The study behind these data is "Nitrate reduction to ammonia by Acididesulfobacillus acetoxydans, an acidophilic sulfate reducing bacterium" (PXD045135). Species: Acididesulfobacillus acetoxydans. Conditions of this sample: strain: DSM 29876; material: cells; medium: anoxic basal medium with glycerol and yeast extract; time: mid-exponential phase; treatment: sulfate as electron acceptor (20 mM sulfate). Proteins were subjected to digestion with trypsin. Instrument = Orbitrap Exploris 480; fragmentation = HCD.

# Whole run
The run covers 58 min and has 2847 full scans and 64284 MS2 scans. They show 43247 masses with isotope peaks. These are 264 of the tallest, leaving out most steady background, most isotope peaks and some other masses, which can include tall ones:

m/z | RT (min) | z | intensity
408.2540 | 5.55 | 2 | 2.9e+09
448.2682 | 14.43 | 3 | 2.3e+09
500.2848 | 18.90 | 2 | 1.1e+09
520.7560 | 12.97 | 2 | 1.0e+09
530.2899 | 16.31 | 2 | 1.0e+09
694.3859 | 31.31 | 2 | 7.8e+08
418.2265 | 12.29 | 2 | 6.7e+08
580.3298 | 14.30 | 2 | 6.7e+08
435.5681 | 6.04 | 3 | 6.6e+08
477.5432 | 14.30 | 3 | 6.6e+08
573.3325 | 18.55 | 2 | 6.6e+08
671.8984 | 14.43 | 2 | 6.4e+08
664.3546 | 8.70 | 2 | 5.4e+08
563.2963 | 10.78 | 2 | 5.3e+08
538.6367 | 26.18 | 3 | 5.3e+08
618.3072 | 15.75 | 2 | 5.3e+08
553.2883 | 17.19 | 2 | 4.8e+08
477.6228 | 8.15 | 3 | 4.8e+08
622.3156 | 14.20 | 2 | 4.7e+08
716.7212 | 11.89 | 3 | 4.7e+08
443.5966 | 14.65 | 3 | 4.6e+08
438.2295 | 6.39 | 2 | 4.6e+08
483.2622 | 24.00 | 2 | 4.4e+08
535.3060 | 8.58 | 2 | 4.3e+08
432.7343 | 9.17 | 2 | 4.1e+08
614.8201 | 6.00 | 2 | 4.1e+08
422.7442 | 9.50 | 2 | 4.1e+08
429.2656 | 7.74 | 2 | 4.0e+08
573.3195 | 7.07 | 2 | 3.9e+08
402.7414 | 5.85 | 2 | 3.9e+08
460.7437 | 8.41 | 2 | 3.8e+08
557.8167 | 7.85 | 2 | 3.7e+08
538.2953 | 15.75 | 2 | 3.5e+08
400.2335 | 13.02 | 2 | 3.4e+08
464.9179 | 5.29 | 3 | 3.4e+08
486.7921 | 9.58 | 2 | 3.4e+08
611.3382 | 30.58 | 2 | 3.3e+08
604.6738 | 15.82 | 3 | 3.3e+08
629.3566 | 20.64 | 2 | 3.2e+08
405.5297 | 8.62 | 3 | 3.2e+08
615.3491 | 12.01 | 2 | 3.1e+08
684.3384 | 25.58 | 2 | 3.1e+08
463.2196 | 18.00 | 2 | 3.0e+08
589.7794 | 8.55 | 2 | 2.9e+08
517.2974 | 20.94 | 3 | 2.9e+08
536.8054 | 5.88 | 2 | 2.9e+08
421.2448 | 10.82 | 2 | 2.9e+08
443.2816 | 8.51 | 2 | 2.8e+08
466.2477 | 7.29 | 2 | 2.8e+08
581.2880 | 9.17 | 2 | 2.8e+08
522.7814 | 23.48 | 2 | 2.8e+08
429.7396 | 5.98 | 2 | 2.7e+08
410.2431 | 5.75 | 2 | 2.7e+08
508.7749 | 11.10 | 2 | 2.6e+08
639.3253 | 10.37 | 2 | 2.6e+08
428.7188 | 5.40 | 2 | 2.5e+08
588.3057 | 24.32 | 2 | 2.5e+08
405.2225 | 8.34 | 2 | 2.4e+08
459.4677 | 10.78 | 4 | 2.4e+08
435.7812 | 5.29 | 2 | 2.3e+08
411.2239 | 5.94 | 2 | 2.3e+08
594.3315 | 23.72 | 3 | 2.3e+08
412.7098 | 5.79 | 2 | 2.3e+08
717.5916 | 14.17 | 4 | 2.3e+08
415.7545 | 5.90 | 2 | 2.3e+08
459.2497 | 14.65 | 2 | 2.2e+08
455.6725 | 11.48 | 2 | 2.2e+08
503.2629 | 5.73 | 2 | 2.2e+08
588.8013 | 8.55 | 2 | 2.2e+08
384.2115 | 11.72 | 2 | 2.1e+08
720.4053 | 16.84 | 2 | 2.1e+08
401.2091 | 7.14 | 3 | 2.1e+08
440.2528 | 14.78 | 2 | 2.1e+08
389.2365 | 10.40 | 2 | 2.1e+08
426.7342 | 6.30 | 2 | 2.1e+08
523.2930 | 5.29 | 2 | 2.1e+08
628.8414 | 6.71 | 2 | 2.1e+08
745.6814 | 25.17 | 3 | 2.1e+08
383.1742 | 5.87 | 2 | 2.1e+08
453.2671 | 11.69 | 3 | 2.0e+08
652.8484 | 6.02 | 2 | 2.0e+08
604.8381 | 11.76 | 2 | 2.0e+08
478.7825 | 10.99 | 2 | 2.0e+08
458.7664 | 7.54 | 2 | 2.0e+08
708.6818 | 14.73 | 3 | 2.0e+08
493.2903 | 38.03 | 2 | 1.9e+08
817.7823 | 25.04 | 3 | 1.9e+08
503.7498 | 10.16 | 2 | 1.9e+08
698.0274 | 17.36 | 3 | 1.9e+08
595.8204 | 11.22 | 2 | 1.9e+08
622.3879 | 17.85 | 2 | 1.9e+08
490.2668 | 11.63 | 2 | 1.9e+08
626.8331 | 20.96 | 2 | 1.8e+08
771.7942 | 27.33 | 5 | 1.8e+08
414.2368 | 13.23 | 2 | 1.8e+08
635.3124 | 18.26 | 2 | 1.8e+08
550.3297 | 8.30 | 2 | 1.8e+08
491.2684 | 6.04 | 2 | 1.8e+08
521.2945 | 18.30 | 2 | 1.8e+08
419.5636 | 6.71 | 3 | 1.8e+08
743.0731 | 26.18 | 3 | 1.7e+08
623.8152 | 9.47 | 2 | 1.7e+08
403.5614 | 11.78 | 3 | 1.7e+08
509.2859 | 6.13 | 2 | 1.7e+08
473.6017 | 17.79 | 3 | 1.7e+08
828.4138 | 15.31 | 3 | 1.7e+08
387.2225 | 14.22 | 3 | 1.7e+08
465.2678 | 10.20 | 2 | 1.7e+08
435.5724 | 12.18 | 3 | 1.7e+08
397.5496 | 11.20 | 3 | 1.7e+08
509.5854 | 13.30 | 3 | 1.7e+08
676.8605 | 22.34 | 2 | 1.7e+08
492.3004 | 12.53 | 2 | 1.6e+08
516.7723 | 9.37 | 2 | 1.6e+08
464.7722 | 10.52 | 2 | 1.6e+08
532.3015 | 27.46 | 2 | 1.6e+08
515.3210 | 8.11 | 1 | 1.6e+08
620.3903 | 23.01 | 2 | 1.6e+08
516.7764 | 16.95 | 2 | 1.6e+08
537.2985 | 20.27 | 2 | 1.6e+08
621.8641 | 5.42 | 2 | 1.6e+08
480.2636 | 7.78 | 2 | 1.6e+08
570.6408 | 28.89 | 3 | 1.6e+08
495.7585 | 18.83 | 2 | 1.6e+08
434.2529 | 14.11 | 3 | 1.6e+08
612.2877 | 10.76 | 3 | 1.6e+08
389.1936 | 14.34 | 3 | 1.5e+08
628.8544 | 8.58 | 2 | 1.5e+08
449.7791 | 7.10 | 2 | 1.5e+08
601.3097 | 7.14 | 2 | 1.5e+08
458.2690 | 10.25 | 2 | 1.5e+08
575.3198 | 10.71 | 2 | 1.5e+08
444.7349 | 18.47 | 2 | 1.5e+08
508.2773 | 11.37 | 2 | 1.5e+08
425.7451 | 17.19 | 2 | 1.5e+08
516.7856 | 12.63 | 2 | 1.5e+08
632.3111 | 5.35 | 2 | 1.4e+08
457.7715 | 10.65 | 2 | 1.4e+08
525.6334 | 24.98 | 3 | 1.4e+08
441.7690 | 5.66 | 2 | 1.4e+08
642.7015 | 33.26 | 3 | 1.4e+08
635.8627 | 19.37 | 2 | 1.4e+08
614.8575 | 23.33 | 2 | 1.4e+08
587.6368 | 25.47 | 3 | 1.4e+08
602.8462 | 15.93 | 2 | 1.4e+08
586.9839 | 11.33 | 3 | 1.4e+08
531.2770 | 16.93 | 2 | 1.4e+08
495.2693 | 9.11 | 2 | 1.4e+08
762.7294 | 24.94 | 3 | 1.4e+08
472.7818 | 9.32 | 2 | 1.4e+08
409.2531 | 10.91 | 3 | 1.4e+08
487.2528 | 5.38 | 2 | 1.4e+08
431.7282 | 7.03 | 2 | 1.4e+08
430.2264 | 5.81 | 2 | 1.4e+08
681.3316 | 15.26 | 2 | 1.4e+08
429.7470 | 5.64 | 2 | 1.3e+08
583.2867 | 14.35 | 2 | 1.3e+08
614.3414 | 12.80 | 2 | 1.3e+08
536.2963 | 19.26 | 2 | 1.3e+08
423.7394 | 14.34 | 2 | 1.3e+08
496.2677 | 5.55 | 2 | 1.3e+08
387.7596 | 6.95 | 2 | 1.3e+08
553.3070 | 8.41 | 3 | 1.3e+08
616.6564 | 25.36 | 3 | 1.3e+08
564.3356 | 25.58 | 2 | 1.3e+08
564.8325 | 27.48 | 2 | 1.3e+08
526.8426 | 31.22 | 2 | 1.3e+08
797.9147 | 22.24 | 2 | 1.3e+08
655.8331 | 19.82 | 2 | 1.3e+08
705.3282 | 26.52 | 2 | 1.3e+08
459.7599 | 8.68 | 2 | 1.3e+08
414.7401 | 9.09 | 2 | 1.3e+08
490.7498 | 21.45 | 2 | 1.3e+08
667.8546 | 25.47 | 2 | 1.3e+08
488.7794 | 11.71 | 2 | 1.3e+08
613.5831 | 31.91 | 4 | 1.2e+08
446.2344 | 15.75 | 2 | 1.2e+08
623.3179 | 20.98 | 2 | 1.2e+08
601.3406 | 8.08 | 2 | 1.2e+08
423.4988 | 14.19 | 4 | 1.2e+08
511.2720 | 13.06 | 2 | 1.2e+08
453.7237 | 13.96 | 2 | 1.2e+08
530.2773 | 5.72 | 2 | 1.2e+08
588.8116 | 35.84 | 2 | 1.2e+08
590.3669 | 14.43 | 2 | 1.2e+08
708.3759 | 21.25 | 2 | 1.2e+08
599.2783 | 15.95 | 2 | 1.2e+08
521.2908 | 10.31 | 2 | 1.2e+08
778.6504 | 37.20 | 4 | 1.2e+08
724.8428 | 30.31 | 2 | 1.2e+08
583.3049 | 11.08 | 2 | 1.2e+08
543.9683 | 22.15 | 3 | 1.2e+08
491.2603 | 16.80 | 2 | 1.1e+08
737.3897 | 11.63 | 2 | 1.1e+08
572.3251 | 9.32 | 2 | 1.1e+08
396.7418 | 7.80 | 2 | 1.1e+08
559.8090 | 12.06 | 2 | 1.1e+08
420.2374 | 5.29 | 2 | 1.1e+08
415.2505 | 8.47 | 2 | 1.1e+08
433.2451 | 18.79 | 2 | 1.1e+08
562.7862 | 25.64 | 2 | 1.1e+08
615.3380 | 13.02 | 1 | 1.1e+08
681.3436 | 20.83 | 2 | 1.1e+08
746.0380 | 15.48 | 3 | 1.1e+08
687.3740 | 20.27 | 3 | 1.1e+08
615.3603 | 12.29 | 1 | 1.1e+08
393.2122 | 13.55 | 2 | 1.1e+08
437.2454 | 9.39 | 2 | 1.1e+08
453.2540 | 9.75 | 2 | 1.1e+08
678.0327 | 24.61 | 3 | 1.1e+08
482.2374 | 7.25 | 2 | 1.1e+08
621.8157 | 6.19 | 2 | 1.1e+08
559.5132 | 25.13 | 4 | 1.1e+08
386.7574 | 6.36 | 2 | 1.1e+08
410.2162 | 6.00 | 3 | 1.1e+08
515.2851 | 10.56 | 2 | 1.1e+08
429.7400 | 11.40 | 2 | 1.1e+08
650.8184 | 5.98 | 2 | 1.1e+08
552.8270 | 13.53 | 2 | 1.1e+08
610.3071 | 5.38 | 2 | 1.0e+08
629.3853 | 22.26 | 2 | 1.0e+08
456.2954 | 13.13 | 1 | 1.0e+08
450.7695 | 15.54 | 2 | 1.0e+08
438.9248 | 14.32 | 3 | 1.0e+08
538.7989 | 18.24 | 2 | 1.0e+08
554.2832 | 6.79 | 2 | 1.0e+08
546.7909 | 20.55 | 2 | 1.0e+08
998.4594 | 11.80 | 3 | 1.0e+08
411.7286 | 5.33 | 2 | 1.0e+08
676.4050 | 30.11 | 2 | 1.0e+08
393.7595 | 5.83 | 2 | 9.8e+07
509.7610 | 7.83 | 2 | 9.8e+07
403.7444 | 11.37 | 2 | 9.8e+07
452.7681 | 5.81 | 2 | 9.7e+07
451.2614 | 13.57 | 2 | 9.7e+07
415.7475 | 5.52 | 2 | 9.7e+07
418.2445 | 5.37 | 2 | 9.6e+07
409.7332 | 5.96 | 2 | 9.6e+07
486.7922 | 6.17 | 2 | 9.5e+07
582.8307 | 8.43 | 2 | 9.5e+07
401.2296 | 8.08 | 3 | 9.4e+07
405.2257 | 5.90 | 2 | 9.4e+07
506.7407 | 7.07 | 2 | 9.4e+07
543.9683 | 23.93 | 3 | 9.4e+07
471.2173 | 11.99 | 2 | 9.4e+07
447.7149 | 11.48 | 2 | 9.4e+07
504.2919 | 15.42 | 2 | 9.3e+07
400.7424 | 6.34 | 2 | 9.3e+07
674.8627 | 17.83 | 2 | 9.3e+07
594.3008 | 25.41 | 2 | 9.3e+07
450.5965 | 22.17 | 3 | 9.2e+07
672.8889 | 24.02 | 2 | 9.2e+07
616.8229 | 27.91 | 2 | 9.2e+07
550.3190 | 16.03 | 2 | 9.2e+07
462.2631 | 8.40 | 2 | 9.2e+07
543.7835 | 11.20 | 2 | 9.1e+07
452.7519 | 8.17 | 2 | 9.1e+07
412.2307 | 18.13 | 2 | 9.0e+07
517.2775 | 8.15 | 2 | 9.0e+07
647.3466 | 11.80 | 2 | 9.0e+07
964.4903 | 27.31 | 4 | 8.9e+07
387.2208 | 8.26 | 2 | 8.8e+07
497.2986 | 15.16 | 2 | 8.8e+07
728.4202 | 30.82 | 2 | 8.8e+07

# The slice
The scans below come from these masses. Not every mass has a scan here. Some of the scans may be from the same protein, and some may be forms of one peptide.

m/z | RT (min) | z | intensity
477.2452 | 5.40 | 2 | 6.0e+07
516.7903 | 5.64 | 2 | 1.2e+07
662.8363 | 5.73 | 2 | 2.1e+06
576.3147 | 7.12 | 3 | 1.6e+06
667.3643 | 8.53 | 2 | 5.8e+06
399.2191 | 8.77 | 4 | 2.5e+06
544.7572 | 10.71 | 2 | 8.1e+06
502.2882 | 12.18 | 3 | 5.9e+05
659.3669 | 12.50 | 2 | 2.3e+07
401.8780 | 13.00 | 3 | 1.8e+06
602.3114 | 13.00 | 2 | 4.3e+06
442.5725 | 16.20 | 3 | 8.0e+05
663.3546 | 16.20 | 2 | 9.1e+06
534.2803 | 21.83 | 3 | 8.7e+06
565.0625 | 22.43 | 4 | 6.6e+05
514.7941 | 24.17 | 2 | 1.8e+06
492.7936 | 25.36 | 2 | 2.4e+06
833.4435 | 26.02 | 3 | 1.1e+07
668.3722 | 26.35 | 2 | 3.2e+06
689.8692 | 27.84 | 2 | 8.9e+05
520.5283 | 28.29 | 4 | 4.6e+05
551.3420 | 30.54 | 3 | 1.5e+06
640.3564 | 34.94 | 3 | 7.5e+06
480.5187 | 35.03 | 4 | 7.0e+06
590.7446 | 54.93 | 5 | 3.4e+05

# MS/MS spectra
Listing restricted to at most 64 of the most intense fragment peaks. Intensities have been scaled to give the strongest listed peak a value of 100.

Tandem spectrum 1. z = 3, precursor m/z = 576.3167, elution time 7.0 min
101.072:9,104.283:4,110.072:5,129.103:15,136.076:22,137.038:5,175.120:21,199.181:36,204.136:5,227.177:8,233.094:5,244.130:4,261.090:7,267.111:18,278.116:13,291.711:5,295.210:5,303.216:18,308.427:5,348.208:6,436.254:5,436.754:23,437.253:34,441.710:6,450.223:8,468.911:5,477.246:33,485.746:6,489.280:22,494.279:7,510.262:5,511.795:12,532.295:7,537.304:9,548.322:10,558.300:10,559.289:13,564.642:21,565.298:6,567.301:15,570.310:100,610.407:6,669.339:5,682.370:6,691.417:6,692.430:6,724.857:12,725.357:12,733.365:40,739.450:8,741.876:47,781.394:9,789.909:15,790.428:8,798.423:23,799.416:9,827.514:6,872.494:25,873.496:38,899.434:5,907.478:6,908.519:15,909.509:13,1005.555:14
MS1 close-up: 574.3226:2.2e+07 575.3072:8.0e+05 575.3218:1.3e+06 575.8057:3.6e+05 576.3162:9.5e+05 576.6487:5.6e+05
Explained peaks: no ion series assigned
Match: unknown

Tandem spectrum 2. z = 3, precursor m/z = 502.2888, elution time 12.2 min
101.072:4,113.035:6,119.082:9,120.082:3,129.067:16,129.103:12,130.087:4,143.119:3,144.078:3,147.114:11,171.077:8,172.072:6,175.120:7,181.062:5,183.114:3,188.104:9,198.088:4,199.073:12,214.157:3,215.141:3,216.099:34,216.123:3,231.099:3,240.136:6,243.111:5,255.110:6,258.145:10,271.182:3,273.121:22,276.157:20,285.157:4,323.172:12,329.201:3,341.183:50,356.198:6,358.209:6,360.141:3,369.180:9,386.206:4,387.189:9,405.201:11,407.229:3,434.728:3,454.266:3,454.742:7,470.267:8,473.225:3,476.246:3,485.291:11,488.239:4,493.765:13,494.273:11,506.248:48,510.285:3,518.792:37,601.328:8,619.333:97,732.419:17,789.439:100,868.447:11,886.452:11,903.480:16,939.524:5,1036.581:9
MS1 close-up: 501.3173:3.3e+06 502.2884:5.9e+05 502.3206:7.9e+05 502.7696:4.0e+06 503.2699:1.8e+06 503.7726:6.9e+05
Explained peaks:
| m/z | ion |
|---|---|
| 147.114 | y_1 +K |
| 939.524 | y_8 |
| 470.267 | y_8^2 |
| 1036.581 | y_9 +P |
| 518.792 | y_9^2 |
| 356.198 | b_3 +INQ |
| 129.103 | y_1-H2O |
| 130.087 | y_1-NH3 |
| 510.285 | y_9-NH3^2 |
| 101.072 | immonium Q |
Match: INQIPPMHSALRK
Conf.: 0.90
From: tRNA pseudouridine synthase B (truB, A0A8S0Y3X7)
Probably mixed in: TNGLLTEEK/2 at m/z 502.77, with b_2 216.099, b_3 273.121, y_2 276.157, b_4 386.206, y_3 405.201, y_4 506.248, y_5 619.333, y_6 732.419, y_7 789.439, y_8 903.480

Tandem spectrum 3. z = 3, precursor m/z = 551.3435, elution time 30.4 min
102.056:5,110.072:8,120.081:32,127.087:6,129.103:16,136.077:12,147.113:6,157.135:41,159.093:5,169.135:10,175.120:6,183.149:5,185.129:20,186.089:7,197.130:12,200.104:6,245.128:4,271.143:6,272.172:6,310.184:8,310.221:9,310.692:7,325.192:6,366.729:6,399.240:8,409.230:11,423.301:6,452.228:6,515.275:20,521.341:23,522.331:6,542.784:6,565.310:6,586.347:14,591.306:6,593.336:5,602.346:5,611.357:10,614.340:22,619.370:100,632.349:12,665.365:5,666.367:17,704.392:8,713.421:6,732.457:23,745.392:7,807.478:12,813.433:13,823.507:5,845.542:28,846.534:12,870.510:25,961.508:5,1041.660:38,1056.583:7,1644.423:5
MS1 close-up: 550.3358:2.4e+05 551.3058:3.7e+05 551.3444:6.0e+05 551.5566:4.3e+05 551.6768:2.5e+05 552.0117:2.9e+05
Explained peaks:
| m/z | ion |
|---|---|
| 175.120 | y_1 +R |
| 272.172 | y_2 +P |
| 409.230 | y_3 +H |
| 619.370 | y_5 +PL |
| 310.184 | y_5^2 |
| 732.457 | y_6 +L |
| 366.729 | y_6^2 |
| 845.542 | y_7 +I |
| 1041.660 | y_9 +PV |
| 521.341 | y_9^2 |
| 185.129 | b_2 +AL |
| 611.357 | b_7 |
| 807.478 | b_9 +PV |
| 602.346 | y_5-NH3 |
| 593.336 | b_7-H2O |
| 157.135 | a_2 |
| 169.135 | PV-CO internal |
| 186.089 | GQ internal |
| 197.130 | PV internal |
| 200.104 | QA internal |
| 423.301 | IPVI internal |
| 110.072 | immonium H |
Match: ALGQAGIPVILPLHPR
Conf.: 0.99
From: UDP-N-acetylglucosamine 2-epimerase (Non-hydrolysing) (DEACI_0260, A0A8S0WKV1)

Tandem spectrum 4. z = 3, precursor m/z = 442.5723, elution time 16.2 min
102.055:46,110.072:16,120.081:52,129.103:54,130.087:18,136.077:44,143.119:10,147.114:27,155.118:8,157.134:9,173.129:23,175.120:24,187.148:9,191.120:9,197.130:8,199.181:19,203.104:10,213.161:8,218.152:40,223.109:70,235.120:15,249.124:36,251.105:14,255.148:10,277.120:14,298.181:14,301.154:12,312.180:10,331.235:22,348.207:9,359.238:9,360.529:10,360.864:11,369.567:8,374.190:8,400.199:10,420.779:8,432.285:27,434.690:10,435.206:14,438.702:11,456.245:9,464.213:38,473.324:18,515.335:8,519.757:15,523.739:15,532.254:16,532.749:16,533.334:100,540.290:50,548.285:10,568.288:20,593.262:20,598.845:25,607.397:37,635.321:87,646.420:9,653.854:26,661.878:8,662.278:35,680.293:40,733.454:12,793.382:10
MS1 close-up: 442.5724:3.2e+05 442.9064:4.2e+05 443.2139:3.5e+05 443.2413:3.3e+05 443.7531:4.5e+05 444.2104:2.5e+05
Explained peaks:
| m/z | ion |
|---|---|
| 147.114 | y_1 +K |
| 218.152 | y_2 +A |
| 331.235 | y_3 +I |
| 432.285 | y_4 +T |
| 533.334 | y_5 +T |
| 646.420 | y_6 +I |
| 733.454 | y_7 +S |
| 301.154 | b_3 +KGD |
| 464.213 | b_4 +Y |
| 593.262 | b_5 +E |
| 680.293 | b_6 +S |
| 793.382 | b_7 +I |
| 129.103 | y_1-H2O |
| 130.087 | y_1-NH3 |
| 662.278 | b_6-H2O |
| 102.055 | immonium E |
| 136.077 | immonium Y |
Match: KGDYESITTIAK
Conf.: 0.99
From: 2-dehydro-3-deoxy-phosphogluconate aldolase (DEACI_0491, A0A8S0X7E2)

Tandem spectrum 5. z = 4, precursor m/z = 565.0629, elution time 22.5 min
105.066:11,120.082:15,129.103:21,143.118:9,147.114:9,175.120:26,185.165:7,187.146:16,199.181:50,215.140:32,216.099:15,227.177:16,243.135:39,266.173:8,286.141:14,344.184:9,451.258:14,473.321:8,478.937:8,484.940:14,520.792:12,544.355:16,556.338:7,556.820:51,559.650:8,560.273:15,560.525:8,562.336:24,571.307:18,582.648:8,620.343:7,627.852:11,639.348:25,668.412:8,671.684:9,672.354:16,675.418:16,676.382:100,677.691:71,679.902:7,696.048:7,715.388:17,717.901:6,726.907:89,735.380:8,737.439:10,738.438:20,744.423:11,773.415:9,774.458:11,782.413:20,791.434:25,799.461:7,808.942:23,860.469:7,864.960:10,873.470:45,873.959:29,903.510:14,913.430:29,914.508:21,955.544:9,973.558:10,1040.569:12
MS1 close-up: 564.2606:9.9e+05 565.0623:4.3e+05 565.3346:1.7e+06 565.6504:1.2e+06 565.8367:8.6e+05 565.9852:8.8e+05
Explained peaks:
| m/z | ion |
|---|---|
| 175.120 | y_1 +R |
| 562.336 | y_5 |
| 675.418 | y_6 +I |
| 679.902 | y_12^2 |
| 744.423 | y_13^2 +E |
| 808.942 | y_14^2 +E |
| 873.470 | y_15^2 +E |
| 582.648 | y_15^3 |
| 620.343 | y_16^3 +L |
| 639.348 | y_17^3 +G |
| 677.691 | y_18^3 +D |
| 715.388 | y_19^3 +L |
| 227.177 | b_2 +LL |
| 864.960 | y_15-NH3^2 |
| 199.181 | a_2 |
| 286.141 | LDG internal |
Match: LLDGLEEEARAEQKIGTTKR
Conf.: 0.99
From: Adenylosuccinate synthetase (purA, A0A8S0WE23)
Probably mixed in: RLVGLEMVGR/2 at m/z 565.33, with b_6 668.412, y_8 860.469, b_9 955.544, y_9 973.558

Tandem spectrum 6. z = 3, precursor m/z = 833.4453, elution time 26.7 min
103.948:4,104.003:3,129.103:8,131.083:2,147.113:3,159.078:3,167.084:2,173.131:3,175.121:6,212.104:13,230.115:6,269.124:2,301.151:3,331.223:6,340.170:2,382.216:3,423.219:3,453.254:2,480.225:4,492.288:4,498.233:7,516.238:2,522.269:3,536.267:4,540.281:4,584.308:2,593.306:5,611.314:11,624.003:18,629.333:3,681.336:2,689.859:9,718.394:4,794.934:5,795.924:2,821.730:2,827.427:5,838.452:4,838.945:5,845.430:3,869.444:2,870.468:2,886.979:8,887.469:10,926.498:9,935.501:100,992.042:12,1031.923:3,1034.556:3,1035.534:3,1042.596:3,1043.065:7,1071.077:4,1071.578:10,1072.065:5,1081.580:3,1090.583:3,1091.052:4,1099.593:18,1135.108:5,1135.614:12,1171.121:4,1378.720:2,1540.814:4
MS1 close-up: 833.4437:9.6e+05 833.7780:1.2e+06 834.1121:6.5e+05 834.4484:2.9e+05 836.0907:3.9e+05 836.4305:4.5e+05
Explained peaks:
| m/z | ion |
|---|---|
| 175.121 | y_1 +R |
| 331.223 | y_2 +R |
| 845.430 | y_8 |
| 423.219 | y_8^2 |
| 536.267 | y_10^2 +PE |
| 1378.720 | y_13 +PPL |
| 689.859 | y_13^2 |
| 794.934 | y_15^2 +PL |
| 838.452 | y_16^2 +S |
| 886.979 | y_17^2 +P |
| 935.501 | y_18^2 +P |
| 992.042 | y_19^2 +L |
| 1071.077 | y_21^2 +GT |
| 1099.593 | y_22^2 +G |
| 1135.108 | y_23^2 +A |
| 159.078 | b_2 +AS |
| 230.115 | b_3 +A |
| 301.151 | b_4 +A |
| 629.333 | b_8 |
| 926.498 | y_18-H2O^2 |
| 1090.583 | y_22-H2O^2 |
| 212.104 | b_3-H2O |
| 340.170 | b_5-H2O |
| 498.233 | b_7-H2O |
| 611.314 | b_8-H2O |
| 131.083 | a_2 |
| 492.288 | PPSPL internal |
| 1135.614 | y_23^2 M+1 |
Match: ASAAGGTLPPSPLPPLPEPGGSTDRR
Conf.: 0.99
From: Ribonuclease TTHA0252 (DEACI_2522, A0A8S0WGF7)

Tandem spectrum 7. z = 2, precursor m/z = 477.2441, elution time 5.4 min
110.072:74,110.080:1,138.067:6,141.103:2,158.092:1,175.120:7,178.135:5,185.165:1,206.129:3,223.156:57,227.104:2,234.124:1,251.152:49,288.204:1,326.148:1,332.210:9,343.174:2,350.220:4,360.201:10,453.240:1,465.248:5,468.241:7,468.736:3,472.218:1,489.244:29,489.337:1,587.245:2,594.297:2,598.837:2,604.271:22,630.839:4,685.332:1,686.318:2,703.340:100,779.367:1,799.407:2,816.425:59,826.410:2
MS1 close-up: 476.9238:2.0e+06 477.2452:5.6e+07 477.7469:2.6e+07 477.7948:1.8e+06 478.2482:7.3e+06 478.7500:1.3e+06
Explained peaks:
| m/z | ion |
|---|---|
| 175.120 | y_1 +R |
| 360.201 | y_3 +GQ |
| 489.244 | y_4 +E |
| 604.271 | y_5 +D |
| 703.340 | y_6 +V |
| 816.425 | y_7 +L |
| 251.152 | b_2 +HL |
| 350.220 | b_3 +V |
| 465.248 | b_4 +D |
| 594.297 | b_5 +E |
| 779.367 | b_7 +GQ |
| 158.092 | y_1-NH3 |
| 343.174 | y_3-NH3 |
| 472.218 | y_4-NH3 |
| 587.245 | y_5-NH3 |
| 685.332 | y_6-H2O |
| 686.318 | y_6-NH3 |
| 332.210 | b_3-H2O |
| 223.156 | a_2 |
| 468.241 | p-H2O^2 |
| 468.736 | p-NH3^2 |
| 110.072 | immonium H |
Match: HLVDEGQR
Conf.: 0.99
From: Ribonuclease TTHA0252 (DEACI_2522, A0A8S0WGF7)

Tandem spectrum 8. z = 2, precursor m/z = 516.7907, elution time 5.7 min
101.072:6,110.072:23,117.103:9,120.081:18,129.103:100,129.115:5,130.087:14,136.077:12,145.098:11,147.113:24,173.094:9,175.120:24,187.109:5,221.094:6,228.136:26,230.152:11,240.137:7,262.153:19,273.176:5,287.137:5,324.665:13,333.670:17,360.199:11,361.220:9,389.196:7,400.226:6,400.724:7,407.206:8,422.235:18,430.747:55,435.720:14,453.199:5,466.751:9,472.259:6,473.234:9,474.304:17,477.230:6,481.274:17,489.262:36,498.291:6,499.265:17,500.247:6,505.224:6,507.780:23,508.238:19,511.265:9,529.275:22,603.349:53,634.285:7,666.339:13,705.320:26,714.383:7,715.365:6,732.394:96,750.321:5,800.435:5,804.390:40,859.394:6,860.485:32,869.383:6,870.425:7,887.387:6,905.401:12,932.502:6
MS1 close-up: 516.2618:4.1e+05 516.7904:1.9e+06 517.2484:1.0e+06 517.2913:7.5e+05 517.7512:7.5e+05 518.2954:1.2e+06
Explained peaks:
| m/z | ion |
|---|---|
| 175.120 | y_1 +R |
| 262.153 | y_2 +S |
| 361.220 | y_3 +V |
| 474.304 | y_4 +I |
| 603.349 | y_5 +E |
| 732.394 | y_6 +E |
| 860.485 | y_7 +K |
| 430.747 | y_7^2 |
| 481.274 | y_8^2 +T |
| 173.094 | b_2 +AT |
| 714.383 | y_6-H2O |
| 715.365 | y_6-NH3 |
| 422.235 | y_7-NH3^2 |
| 472.259 | y_8-H2O^2 |
| 145.098 | a_2 |
| 507.780 | p-H2O^2 |
| 129.115 | immonium R |
Match: ATKEEIVSR
Conf.: 0.99
From: 2-dehydro-3-deoxy-phosphogluconate aldolase (DEACI_0491, A0A8S0X7E2)

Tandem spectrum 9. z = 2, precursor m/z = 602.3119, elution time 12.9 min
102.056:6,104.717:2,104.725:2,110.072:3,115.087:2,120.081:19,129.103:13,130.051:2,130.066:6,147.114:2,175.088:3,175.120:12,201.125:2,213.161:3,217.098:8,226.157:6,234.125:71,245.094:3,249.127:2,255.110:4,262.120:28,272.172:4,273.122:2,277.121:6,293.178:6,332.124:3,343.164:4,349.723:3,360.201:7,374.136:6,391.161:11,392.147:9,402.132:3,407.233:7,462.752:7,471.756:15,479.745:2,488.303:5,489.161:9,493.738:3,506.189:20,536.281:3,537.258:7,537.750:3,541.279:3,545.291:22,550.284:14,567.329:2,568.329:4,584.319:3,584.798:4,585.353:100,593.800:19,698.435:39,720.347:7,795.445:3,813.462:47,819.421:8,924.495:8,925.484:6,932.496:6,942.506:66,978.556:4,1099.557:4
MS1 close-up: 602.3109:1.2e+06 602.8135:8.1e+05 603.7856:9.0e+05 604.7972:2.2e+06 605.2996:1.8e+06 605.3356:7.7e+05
Explained peaks:
| m/z | ion |
|---|---|
| 175.120 | y_1 +R |
| 360.201 | y_3 +NA |
| 585.353 | y_5 +PK |
| 293.178 | y_5^2 |
| 698.435 | y_6 +L |
| 349.723 | y_6^2 |
| 813.462 | y_7 +D |
| 407.233 | y_7^2 |
| 942.506 | y_8 +E |
| 471.756 | y_8^2 |
| 545.291 | y_9^2 +F |
| 262.120 | b_2 +NF |
| 391.161 | b_3 +E |
| 506.189 | b_4 +D |
| 568.329 | y_5-NH3 |
| 795.445 | y_7-H2O |
| 924.495 | y_8-H2O |
| 925.484 | y_8-NH3 |
| 462.752 | y_8-H2O^2 |
| 536.281 | y_9-H2O^2 |
| 245.094 | b_2-NH3 |
| 374.136 | b_3-NH3 |
| 489.161 | b_4-NH3 |
| 234.125 | a_2 |
| 593.800 | p-NH3^2 |
| 226.157 | PK internal |
| 249.127 | FE-CO internal |
| 277.121 | FE internal |
| 392.147 | FED internal |
| 102.056 | immonium E |
| 120.081 | immonium F |
Match: NFEDLPKNAR
Conf.: 0.99
From: Adenylosuccinate synthetase (purA, A0A8S0WE23)

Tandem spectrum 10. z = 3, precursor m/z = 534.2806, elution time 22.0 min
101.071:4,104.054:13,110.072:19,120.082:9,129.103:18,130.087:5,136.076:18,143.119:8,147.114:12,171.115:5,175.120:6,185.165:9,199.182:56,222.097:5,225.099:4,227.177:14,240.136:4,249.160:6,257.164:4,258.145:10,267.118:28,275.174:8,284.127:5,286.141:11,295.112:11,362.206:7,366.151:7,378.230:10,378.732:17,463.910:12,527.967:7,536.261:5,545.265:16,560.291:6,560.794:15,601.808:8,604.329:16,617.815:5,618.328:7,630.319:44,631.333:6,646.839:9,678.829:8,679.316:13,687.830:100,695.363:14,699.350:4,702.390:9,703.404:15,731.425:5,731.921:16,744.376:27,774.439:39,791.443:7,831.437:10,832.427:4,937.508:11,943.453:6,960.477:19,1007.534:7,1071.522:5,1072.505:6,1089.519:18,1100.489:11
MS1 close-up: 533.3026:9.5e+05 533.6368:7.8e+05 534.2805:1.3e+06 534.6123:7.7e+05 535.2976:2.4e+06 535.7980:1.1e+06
Explained peaks:
| m/z | ion |
|---|---|
| 147.114 | y_1 +K |
| 275.174 | y_2 +Q |
| 702.390 | y_6 |
| 831.437 | y_7 +E |
| 960.477 | y_8 +E |
| 1089.519 | y_9 +E |
| 545.265 | y_9^2 |
| 601.808 | y_10^2 +L |
| 630.319 | y_11^2 +G |
| 687.830 | y_12^2 +D |
| 744.376 | y_13^2 +L |
| 227.177 | b_2 +LL |
| 129.103 | y_1-H2O |
| 130.087 | y_1-NH3 |
| 257.164 | y_2-H2O |
| 258.145 | y_2-NH3 |
| 943.453 | y_8-NH3 |
| 1071.522 | y_9-H2O |
| 1072.505 | y_9-NH3 |
| 536.261 | y_9-H2O^2 |
| 678.829 | y_12-H2O^2 |
| 679.316 | y_12-NH3^2 |
| 199.182 | a_2 |
| 143.119 | GL-CO internal |
| 171.115 | GL internal |
| 286.141 | LDG internal |
| 101.071 | immonium Q |
Match: LLDGLEEEARAEQK
Conf.: 0.99
From: Adenylosuccinate synthetase (purA, A0A8S0WE23)
Probably mixed in: MYAVIETGGK/2 at m/z 534.78, with b_2 295.112, y_4 362.206, b_3 366.151, y_7 703.404, y_8 774.439, y_9 937.508

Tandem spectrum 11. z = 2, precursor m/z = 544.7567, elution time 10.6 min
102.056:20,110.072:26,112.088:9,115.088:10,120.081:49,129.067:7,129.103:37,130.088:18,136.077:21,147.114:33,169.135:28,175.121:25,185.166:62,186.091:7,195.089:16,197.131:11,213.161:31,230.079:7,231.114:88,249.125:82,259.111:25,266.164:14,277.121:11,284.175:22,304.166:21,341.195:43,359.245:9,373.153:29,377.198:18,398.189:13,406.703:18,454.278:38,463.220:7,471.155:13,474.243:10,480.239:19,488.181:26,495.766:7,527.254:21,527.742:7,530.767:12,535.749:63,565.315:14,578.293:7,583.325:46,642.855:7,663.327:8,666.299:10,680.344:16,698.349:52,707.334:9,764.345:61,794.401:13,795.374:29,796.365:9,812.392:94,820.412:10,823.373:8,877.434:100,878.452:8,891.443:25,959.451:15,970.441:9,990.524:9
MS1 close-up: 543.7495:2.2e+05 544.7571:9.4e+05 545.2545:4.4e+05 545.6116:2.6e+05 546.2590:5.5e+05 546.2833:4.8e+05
Explained peaks:
| m/z | ion |
|---|---|
| 147.114 | y_1 +K |
| 284.175 | y_2 +H |
| 341.195 | y_3 +G |
| 454.278 | y_4 +L |
| 583.325 | y_5 +E |
| 698.349 | y_6 +D |
| 812.392 | y_7 +N |
| 406.703 | y_7^2 |
| 959.451 | y_8 +F |
| 480.239 | y_8^2 |
| 277.121 | b_2 +EF |
| 129.103 | y_1-H2O |
| 130.088 | y_1-NH3 |
| 266.164 | y_2-H2O |
| 565.315 | y_5-H2O |
| 680.344 | y_6-H2O |
| 795.374 | y_7-NH3 |
| 398.189 | y_7-NH3^2 |
| 259.111 | b_2-H2O |
| 373.153 | b_3-H2O |
| 488.181 | b_4-H2O |
| 102.056 | a_1 |
| 249.125 | a_2 |
| 535.749 | p-H2O^2 |
| 195.089 | GH internal |
| 230.079 | ND internal |
| 110.072 | immonium H |
| 120.081 | immonium F |
Match: EFNDELGHK
Conf.: 0.99
From: Glycogen synthase (glgA, A0A8S0X0U8)

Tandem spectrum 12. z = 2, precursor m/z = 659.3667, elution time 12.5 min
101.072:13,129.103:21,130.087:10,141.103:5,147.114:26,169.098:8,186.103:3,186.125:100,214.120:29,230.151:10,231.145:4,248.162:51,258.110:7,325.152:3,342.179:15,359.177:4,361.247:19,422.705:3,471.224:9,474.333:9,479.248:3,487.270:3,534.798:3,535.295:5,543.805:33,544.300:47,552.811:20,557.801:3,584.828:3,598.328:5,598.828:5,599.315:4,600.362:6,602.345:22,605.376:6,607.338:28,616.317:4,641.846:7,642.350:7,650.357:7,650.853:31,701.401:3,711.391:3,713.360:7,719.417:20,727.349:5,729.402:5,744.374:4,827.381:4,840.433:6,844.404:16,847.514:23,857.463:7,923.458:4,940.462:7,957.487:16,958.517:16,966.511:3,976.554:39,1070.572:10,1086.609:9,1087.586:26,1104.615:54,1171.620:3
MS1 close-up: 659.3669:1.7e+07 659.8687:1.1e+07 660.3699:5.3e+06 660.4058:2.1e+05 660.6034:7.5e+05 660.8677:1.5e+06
Explained peaks:
| m/z | ion |
|---|---|
| 147.114 | y_1 +K |
| 248.162 | y_2 +T |
| 361.247 | y_3 +L |
| 474.333 | y_4 +L |
| 605.376 | y_5 +M |
| 719.417 | y_6 +N |
| 847.514 | y_7 +K |
| 976.554 | y_8 +E |
| 1104.615 | y_9 +Q |
| 552.811 | y_9^2 |
| 602.345 | y_10^2 +V |
| 214.120 | b_2 +NV |
| 342.179 | b_3 +Q |
| 471.224 | b_4 +E |
| 599.315 | b_5 +K |
| 713.360 | b_6 +N |
| 844.404 | b_7 +M |
| 422.705 | b_7^2 |
| 957.487 | b_8 +L |
| 479.248 | b_8^2 |
| 1070.572 | b_9 +L |
| 1171.620 | b_10 +T |
| 129.103 | y_1-H2O |
| 130.087 | y_1-NH3 |
| 230.151 | y_2-H2O |
| 701.401 | y_6-H2O |
| 1086.609 | y_9-H2O |
| 1087.586 | y_9-NH3 |
| 543.805 | y_9-H2O^2 |
| 544.300 | y_9-NH3^2 |
| 325.152 | b_3-NH3 |
| 827.381 | b_7-NH3 |
| 940.462 | b_8-NH3 |
| 186.125 | a_2 |
| 650.357 | p-H2O^2 |
| 650.853 | p-NH3^2 |
| 258.110 | QE internal |
| 359.177 | NML internal |
| 487.270 | KNML internal |
| 101.072 | immonium Q |
Match: NVQEKNMLLTK
Conf.: 0.99
From: Adenylosuccinate synthetase (purA, A0A8S0WE23)

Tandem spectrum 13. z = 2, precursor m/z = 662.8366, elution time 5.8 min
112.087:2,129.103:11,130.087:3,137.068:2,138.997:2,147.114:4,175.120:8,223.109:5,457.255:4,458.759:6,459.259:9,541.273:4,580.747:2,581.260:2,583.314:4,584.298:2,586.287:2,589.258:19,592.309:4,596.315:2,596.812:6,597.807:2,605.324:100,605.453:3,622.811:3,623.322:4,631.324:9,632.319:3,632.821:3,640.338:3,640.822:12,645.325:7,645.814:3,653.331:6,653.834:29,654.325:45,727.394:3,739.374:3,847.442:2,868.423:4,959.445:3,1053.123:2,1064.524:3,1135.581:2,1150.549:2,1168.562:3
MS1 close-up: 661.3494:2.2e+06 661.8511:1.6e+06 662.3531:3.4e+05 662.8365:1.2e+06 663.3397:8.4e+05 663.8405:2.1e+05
Explained peaks:
| m/z | ion |
|---|---|
| 175.120 | y_1 +R |
| 592.309 | y_6 |
| 739.374 | y_7 +F |
| 868.423 | y_8 +E |
| 541.273 | y_10^2 +GR |
| 605.324 | y_11^2 +K |
| 457.255 | b_4 |
| 1150.549 | b_11 |
| 1064.524 | y_10-NH3 |
| 596.315 | y_11-H2O^2 |
| 596.812 | y_11-NH3^2 |
| 653.834 | p-H2O^2 |
| 654.325 | p-NH3^2 |
| 112.087 | immonium R-NH3 |
Match: DKGREFGTTTGR
Conf.: 0.99
From: Adenylosuccinate synthetase (purA, A0A8S0WE23)

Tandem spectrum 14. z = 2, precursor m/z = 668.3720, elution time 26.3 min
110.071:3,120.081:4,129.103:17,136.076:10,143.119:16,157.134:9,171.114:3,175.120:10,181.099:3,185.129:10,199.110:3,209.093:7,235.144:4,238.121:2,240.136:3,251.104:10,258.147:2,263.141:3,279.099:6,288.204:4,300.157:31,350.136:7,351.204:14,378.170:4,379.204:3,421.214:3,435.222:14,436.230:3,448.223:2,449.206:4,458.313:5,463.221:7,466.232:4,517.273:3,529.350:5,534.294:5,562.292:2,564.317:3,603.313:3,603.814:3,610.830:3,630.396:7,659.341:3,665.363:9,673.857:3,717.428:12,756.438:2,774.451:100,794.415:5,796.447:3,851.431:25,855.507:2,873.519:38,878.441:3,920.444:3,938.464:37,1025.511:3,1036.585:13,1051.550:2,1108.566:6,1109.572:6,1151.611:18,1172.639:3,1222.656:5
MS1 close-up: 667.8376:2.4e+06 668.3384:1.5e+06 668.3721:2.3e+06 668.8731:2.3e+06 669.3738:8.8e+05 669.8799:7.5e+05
Explained peaks:
| m/z | ion |
|---|---|
| 175.120 | y_1 +R |
| 288.204 | y_2 +I |
| 458.313 | y_4 +GL |
| 529.350 | y_5 +A |
| 630.396 | y_6 +T |
| 717.428 | y_7 +S |
| 774.451 | y_8 +G |
| 873.519 | y_9 +V |
| 1036.585 | y_10 +Y |
| 1151.611 | y_11 +D |
| 1222.656 | y_12 +A |
| 185.129 | b_2 +LA |
| 300.157 | b_3 +D |
| 463.221 | b_4 +Y |
| 562.292 | b_5 +V |
| 756.438 | y_8-H2O |
| 855.507 | y_9-H2O |
| 603.313 | y_12-NH3^2 |
| 157.134 | a_2 |
| 534.294 | a_5 |
| 143.119 | GL-CO internal |
| 171.114 | GL internal |
| 235.144 | YV-CO internal |
| 251.104 | DY-CO internal |
| 263.141 | YV internal |
| 279.099 | DY internal |
| 350.136 | ADY internal |
| 378.170 | DYV internal |
| 449.206 | ADYV internal |
| 136.076 | immonium Y |
| 603.814 | y_12-NH3^2 M+1 |
Match: LADYVGSTAGLIR
Conf.: 0.99
From: Quinolinate synthase (nadA, A0A8S0X3A6)
Probably mixed in: EPGLSGETEFLR/2 at m/z 667.84, with y_4 564.317, y_5 665.363, y_7 851.431, y_8 938.464, y_9 1051.550, y_10 1108.566

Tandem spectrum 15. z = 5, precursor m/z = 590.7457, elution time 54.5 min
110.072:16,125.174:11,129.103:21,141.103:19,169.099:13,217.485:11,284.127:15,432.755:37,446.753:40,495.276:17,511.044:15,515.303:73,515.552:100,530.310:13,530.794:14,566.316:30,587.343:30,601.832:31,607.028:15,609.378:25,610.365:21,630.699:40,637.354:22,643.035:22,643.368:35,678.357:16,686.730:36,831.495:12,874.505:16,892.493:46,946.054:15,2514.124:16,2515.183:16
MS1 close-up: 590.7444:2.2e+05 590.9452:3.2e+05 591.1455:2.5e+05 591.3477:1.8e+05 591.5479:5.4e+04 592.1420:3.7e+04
Explained peaks: no ion series assigned
Match: unassigned

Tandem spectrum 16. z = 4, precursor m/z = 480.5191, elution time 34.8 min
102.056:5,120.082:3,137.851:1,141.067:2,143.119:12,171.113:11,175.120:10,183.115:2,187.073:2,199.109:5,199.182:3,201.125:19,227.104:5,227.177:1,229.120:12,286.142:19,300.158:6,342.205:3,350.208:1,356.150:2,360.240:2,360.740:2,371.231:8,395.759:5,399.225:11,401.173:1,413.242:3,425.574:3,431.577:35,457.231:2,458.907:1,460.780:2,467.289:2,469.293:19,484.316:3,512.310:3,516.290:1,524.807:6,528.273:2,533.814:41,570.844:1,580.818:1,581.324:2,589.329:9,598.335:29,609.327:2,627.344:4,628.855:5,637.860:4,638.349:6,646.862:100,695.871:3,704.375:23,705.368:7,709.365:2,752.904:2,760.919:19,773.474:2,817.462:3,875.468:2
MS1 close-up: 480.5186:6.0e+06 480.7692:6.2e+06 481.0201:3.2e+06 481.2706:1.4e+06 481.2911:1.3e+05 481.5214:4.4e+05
Explained peaks:
| m/z | ion |
|---|---|
| 175.120 | y_1 +R |
| 360.240 | y_5^2 |
| 395.759 | y_6^2 +A |
| 469.293 | y_7^2 +F |
| 533.814 | y_8^2 +E |
| 598.335 | y_9^2 +E |
| 646.862 | y_10^2 +P |
| 431.577 | y_10^3 |
| 704.375 | y_11^2 +D |
| 760.919 | y_12^2 +L |
| 817.462 | y_13^2 +L |
| 171.113 | b_2 +VA |
| 286.142 | b_3 +D |
| 399.225 | b_4 +L |
| 512.310 | b_5 +L |
| 627.344 | b_6 +D |
| 460.780 | y_7-NH3^2 |
| 524.807 | y_8-H2O^2 |
| 589.329 | y_9-H2O^2 |
| 637.860 | y_10-H2O^2 |
| 638.349 | y_10-NH3^2 |
| 609.327 | b_6-H2O |
| 143.119 | a_2 |
| 371.231 | a_4 |
| 484.316 | a_5 |
| 187.073 | AD internal |
| 199.109 | PE-CO internal |
| 199.182 | LL-CO internal |
| 201.125 | DL-CO internal |
| 227.104 | PE internal |
| 227.177 | LL internal |
| 229.120 | DL internal |
| 300.158 | ADL internal |
| 342.205 | DLL internal |
| 356.150 | PEE internal |
| 413.242 | ADLL internal |
| 457.231 | DLLD internal |
| 102.056 | immonium E |
| 120.082 | immonium F |
Match: VADLLDPEEFAFKLRR
Conf.: 0.99
From: Adenylosuccinate synthetase (purA, A0A8S0WE23)

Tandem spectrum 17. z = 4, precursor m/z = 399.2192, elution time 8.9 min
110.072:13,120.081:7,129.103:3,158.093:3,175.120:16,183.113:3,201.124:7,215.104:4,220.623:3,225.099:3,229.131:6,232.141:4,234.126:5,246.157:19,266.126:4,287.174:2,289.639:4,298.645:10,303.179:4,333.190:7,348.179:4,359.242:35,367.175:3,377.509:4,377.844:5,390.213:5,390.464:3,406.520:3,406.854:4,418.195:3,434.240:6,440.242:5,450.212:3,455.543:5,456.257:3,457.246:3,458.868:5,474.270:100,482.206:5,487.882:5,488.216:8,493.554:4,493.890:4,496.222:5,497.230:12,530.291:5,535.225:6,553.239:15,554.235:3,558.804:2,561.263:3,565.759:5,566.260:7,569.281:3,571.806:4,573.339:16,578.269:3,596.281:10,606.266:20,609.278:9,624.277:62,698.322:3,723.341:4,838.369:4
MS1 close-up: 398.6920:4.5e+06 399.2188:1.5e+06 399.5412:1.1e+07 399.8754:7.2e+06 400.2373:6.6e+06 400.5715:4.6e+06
Explained peaks:
| m/z | ion |
|---|---|
| 175.120 | y_1 +R |
| 232.141 | y_2 +G |
| 333.190 | y_3 +T |
| 434.240 | y_4 +T |
| 530.291 | b_9^2 |
| 158.093 | y_1-NH3 |
| 571.806 | b_10-H2O^2 |
| 120.081 | immonium F |
Match: IRDKGREFGTTTGR
Conf.: 0.90
From: Adenylosuccinate synthetase (purA, A0A8S0WE23)
Probably mixed in: AGHTEGAVDLAR/3 at m/z 399.54, with y_2 246.157, b_3 266.126, y_3 359.242, b_4 367.175, y_4 474.270, b_6 553.239, y_5 573.339, b_7 624.277, b_8 723.341, b_9 838.369

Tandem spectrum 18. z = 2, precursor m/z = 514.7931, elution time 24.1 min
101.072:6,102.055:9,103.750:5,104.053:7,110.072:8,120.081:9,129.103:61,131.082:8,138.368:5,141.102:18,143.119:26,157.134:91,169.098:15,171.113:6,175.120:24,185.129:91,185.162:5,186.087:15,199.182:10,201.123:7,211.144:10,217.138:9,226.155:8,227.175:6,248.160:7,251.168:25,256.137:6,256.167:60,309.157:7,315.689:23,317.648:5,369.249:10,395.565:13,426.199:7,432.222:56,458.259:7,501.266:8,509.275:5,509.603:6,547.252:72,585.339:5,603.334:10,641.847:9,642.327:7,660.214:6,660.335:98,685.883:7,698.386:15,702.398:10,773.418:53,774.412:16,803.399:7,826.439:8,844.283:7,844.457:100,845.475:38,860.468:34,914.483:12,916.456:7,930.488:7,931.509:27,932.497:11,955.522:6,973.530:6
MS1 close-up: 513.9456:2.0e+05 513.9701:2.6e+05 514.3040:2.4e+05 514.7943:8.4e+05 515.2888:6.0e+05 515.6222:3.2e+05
Explained peaks:
| m/z | ion |
|---|---|
| 175.120 | y_1 +R |
| 432.222 | y_4 +GAE |
| 547.252 | y_5 +D |
| 660.335 | y_6 +L |
| 773.418 | y_7 +L |
| 844.457 | y_8 +A |
| 185.129 | b_2 +AL |
| 256.167 | b_3 +A |
| 369.249 | b_4 +L |
| 642.327 | y_6-H2O |
| 826.439 | y_8-H2O |
| 157.134 | a_2 |
| 199.182 | LL-CO internal |
| 227.175 | LL internal |
| 102.055 | immonium E |
Match: ALALLDGAER
Conf.: 0.99
From: Putative competence-damage inducible protein (cinA, A0A8S0XCI5)

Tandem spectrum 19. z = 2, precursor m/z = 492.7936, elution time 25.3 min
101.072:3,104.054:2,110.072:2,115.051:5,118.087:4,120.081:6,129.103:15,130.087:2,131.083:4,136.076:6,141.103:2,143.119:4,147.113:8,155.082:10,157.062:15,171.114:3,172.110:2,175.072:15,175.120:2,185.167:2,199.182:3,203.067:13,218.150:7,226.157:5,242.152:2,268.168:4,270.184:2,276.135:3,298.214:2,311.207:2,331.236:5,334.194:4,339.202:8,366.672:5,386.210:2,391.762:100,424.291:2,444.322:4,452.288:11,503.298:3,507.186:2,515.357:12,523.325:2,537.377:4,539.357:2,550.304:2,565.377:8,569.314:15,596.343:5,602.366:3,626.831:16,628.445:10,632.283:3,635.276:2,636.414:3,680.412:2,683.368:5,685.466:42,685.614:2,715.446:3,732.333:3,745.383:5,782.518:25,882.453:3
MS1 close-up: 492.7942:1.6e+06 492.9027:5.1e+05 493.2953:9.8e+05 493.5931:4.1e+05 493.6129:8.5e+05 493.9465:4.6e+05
Explained peaks:
| m/z | ion |
|---|---|
| 147.113 | y_1 +K |
| 218.150 | y_2 +A |
| 331.236 | y_3 +L |
| 444.322 | y_4 +L |
| 515.357 | y_5 +A |
| 628.445 | y_6 +L |
| 685.466 | y_7 +G |
| 782.518 | y_8 +P |
| 391.762 | y_8^2 |
| 203.067 | b_2 +SD |
| 129.103 | y_1-H2O |
| 130.087 | y_1-NH3 |
| 175.072 | a_2 |
| 143.119 | GL-CO internal |
| 155.082 | PG internal |
| 171.114 | GL internal |
| 242.152 | GLA internal |
| 268.168 | PGL internal |
| 298.214 | LAL internal |
| 339.202 | PGLA internal |
| 452.288 | PGLAL internal |
| 565.377 | PGLALL internal |
Match: SDPGLALLAK
Conf.: 0.99
From: Putative competence-damage inducible protein (cinA, A0A8S0XCI5)

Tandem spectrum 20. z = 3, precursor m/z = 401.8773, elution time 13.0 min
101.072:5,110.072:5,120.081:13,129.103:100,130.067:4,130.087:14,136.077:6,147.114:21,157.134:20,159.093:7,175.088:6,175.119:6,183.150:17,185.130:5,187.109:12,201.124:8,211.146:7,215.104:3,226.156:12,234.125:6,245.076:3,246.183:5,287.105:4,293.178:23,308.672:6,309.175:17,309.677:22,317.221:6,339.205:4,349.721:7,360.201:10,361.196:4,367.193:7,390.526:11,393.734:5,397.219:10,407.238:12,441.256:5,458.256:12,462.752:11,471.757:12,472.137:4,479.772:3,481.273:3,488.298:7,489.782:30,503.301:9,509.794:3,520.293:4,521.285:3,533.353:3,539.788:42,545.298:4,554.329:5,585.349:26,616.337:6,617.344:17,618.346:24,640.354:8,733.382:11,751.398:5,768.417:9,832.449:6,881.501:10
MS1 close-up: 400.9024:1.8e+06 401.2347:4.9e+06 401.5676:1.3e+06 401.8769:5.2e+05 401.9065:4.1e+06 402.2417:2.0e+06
The same neutral mass as scan 9, in a different charge state and at about the same time. The peaks in common include scan 9's y_1, y_3, y_5, y_5^2, y_6^2, y_7^2, y_8^2 and y_9^2.
Explained peaks:
| m/z | ion |
|---|---|
| 175.119 | y_1 +R |
| 360.201 | y_3 +NA |
| 488.298 | y_4 +K |
| 585.349 | y_5 +P |
| 293.178 | y_5^2 |
| 349.721 | y_6^2 +L |
| 407.238 | y_7^2 +D |
| 471.757 | y_8^2 +E |
| 545.298 | y_9^2 +F |
| 462.752 | y_8-H2O^2 |
| 234.125 | a_2 |
| 120.081 | immonium F |
Match: NFEDLPKNAR
Conf.: 0.99
From: Adenylosuccinate synthetase (purA, A0A8S0WE23)

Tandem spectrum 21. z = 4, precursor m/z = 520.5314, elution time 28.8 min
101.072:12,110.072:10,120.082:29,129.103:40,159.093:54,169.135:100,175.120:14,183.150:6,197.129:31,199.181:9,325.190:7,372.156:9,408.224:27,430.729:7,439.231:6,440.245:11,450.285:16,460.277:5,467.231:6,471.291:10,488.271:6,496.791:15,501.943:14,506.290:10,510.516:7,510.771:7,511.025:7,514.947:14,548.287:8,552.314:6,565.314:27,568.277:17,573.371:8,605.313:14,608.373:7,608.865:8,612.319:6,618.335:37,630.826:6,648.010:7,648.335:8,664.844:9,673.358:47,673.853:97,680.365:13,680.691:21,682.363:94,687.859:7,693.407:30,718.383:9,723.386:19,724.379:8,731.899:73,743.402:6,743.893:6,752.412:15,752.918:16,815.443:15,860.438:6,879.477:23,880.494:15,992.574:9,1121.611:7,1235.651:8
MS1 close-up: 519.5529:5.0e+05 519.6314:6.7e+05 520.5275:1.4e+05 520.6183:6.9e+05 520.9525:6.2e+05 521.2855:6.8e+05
Explained peaks: no ion series assigned
Match: no peptide assigned

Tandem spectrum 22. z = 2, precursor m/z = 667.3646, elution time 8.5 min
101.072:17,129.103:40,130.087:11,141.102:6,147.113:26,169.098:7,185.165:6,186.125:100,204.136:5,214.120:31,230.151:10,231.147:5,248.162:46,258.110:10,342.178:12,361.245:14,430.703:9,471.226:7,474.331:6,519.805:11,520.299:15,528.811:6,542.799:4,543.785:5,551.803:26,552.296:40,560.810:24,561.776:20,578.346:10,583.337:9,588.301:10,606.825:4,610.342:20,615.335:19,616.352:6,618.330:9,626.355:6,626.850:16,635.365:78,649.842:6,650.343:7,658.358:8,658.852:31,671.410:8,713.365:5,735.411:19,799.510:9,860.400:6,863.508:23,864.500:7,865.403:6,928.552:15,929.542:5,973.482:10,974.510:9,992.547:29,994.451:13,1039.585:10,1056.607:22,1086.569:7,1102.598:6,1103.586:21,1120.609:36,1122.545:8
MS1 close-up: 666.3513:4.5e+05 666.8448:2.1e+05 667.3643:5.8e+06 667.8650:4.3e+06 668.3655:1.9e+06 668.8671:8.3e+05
Against scan 12, this peptide measures about 16.00 Da heavier. The peaks in common include scan 12's b_2, b_3, b_4, b_6, y_1, y_2, y_3 and y_4. Moved by the same mass, divided by the ion's charge: scan 12's b_7 to 860.400, b_7^2 to 430.703, b_8 to 973.482, b_9 to 1086.569, y_6 to 735.411.
Explained peaks:
| m/z | ion |
|---|---|
| 147.113 | y_1 +K |
| 248.162 | y_2 +T |
| 361.245 | y_3 +L |
| 474.331 | y_4 +L |
| 735.411 | y_6 +NM(+15.99) |
| 863.508 | y_7 +K |
| 992.547 | y_8 +E |
| 1120.609 | y_9 +Q |
| 560.810 | y_9^2 |
| 610.342 | y_10^2 +V |
| 214.120 | b_2 +NV |
| 342.178 | b_3 +Q |
| 471.226 | b_4 +E |
| 713.365 | b_6 +KN |
| 860.400 | b_7 +M(+15.99) |
| 430.703 | b_7^2 |
| 973.482 | b_8 +L |
| 1086.569 | b_9 +L |
| 543.785 | b_9^2 |
| 129.103 | y_1-H2O |
| 130.087 | y_1-NH3 |
| 230.151 | y_2-H2O |
| 671.410 | y_6-CH4SO |
| 799.510 | y_7-CH4SO |
| 928.552 | y_8-CH4SO |
| 1056.607 | y_9-CH4SO |
| 1102.598 | y_9-H2O |
| 1103.586 | y_9-NH3 |
| 528.811 | y_9-CH4SO^2 |
| 551.803 | y_9-H2O^2 |
| 552.296 | y_9-NH3^2 |
| 578.346 | y_10-CH4SO^2 |
| 186.125 | a_2 |
| 635.365 | p-CH4SO^2 |
| 658.358 | p-H2O^2 |
| 658.852 | p-NH3^2 |
| 258.110 | QE internal |
| 101.072 | immonium Q |
Match: NVQEKNM(+15.99)LLTK
Conf.: 0.99
From: Adenylosuccinate synthetase (purA, A0A8S0WE23)
Probably mixed in: VLKENYPESAGK/2 at m/z 667.85, with y_2 204.136, y_6 588.301, y_8 865.403, y_9 994.451, y_10 1122.545

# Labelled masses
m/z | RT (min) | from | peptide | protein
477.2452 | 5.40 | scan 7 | HLVDEGQR | Ribonuclease TTHA0252 (A0A8S0WGF7)
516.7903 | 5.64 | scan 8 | ATKEEIVSR | 2-dehydro-3-deoxy-phosphogluconate aldolase (A0A8S0X7E2)
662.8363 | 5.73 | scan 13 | DKGREFGTTTGR | purA
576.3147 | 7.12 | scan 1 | unknown | -
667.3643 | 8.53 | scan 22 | NVQEKNM(+15.99)LLTK | purA
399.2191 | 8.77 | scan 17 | IRDKGREFGTTTGR | purA
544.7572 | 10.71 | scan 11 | EFNDELGHK | glgA
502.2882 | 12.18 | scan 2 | INQIPPMHSALRK | truB
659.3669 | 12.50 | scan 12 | NVQEKNMLLTK | purA
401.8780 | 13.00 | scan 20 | NFEDLPKNAR | purA
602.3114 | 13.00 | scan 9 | NFEDLPKNAR | purA
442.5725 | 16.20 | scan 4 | KGDYESITTIAK | 2-dehydro-3-deoxy-phosphogluconate aldolase (A0A8S0X7E2)
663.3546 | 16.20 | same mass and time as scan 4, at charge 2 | KGDYESITTIAK | 2-dehydro-3-deoxy-phosphogluconate aldolase (A0A8S0X7E2)
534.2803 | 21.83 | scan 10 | LLDGLEEEARAEQK | purA
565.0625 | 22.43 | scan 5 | LLDGLEEEARAEQKIGTTKR | purA
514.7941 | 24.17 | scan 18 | ALALLDGAER | cinA
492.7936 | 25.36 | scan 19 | SDPGLALLAK | cinA
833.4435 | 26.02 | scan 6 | ASAAGGTLPPSPLPPLPEPGGSTDRR | Ribonuclease TTHA0252 (A0A8S0WGF7)
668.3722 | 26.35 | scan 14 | LADYVGSTAGLIR | nadA
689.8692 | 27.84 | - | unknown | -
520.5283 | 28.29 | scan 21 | unknown | -
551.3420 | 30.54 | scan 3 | ALGQAGIPVILPLHPR | UDP-N-acetylglucosamine 2-epimerase (Non-hydrolysing) (A0A8S0WKV1)
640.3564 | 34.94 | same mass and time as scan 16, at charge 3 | VADLLDPEEFAFKLRR | purA
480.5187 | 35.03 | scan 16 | VADLLDPEEFAFKLRR | purA
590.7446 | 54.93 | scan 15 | unknown | -

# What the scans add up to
- Scans 4 and 8: 2 peptides of 2-dehydro-3-deoxy-phosphogluconate aldolase (DEACI_0491, A0A8S0X7E2). These scans cover residues 2-10 and 192-203 of its 215 residues.
- Scans 5, 9, 10, 12, 13, 16, 17, 20 and 22: 7 peptides of Adenylosuccinate synthetase (purA, A0A8S0WE23). These scans cover residues 111-130, 147-173, 289-302 and 385-394 of its 427 residues.
- Scans 6 and 7: 2 peptides of Ribonuclease TTHA0252 (DEACI_2522, A0A8S0WGF7). These scans cover residues 490-515 and 534-541 of its 568 residues.
- Scans 18 and 19: 2 peptides of Putative competence-damage inducible protein (cinA, A0A8S0XCI5). These scans cover residues 205-214 and 232-241 of its 420 residues.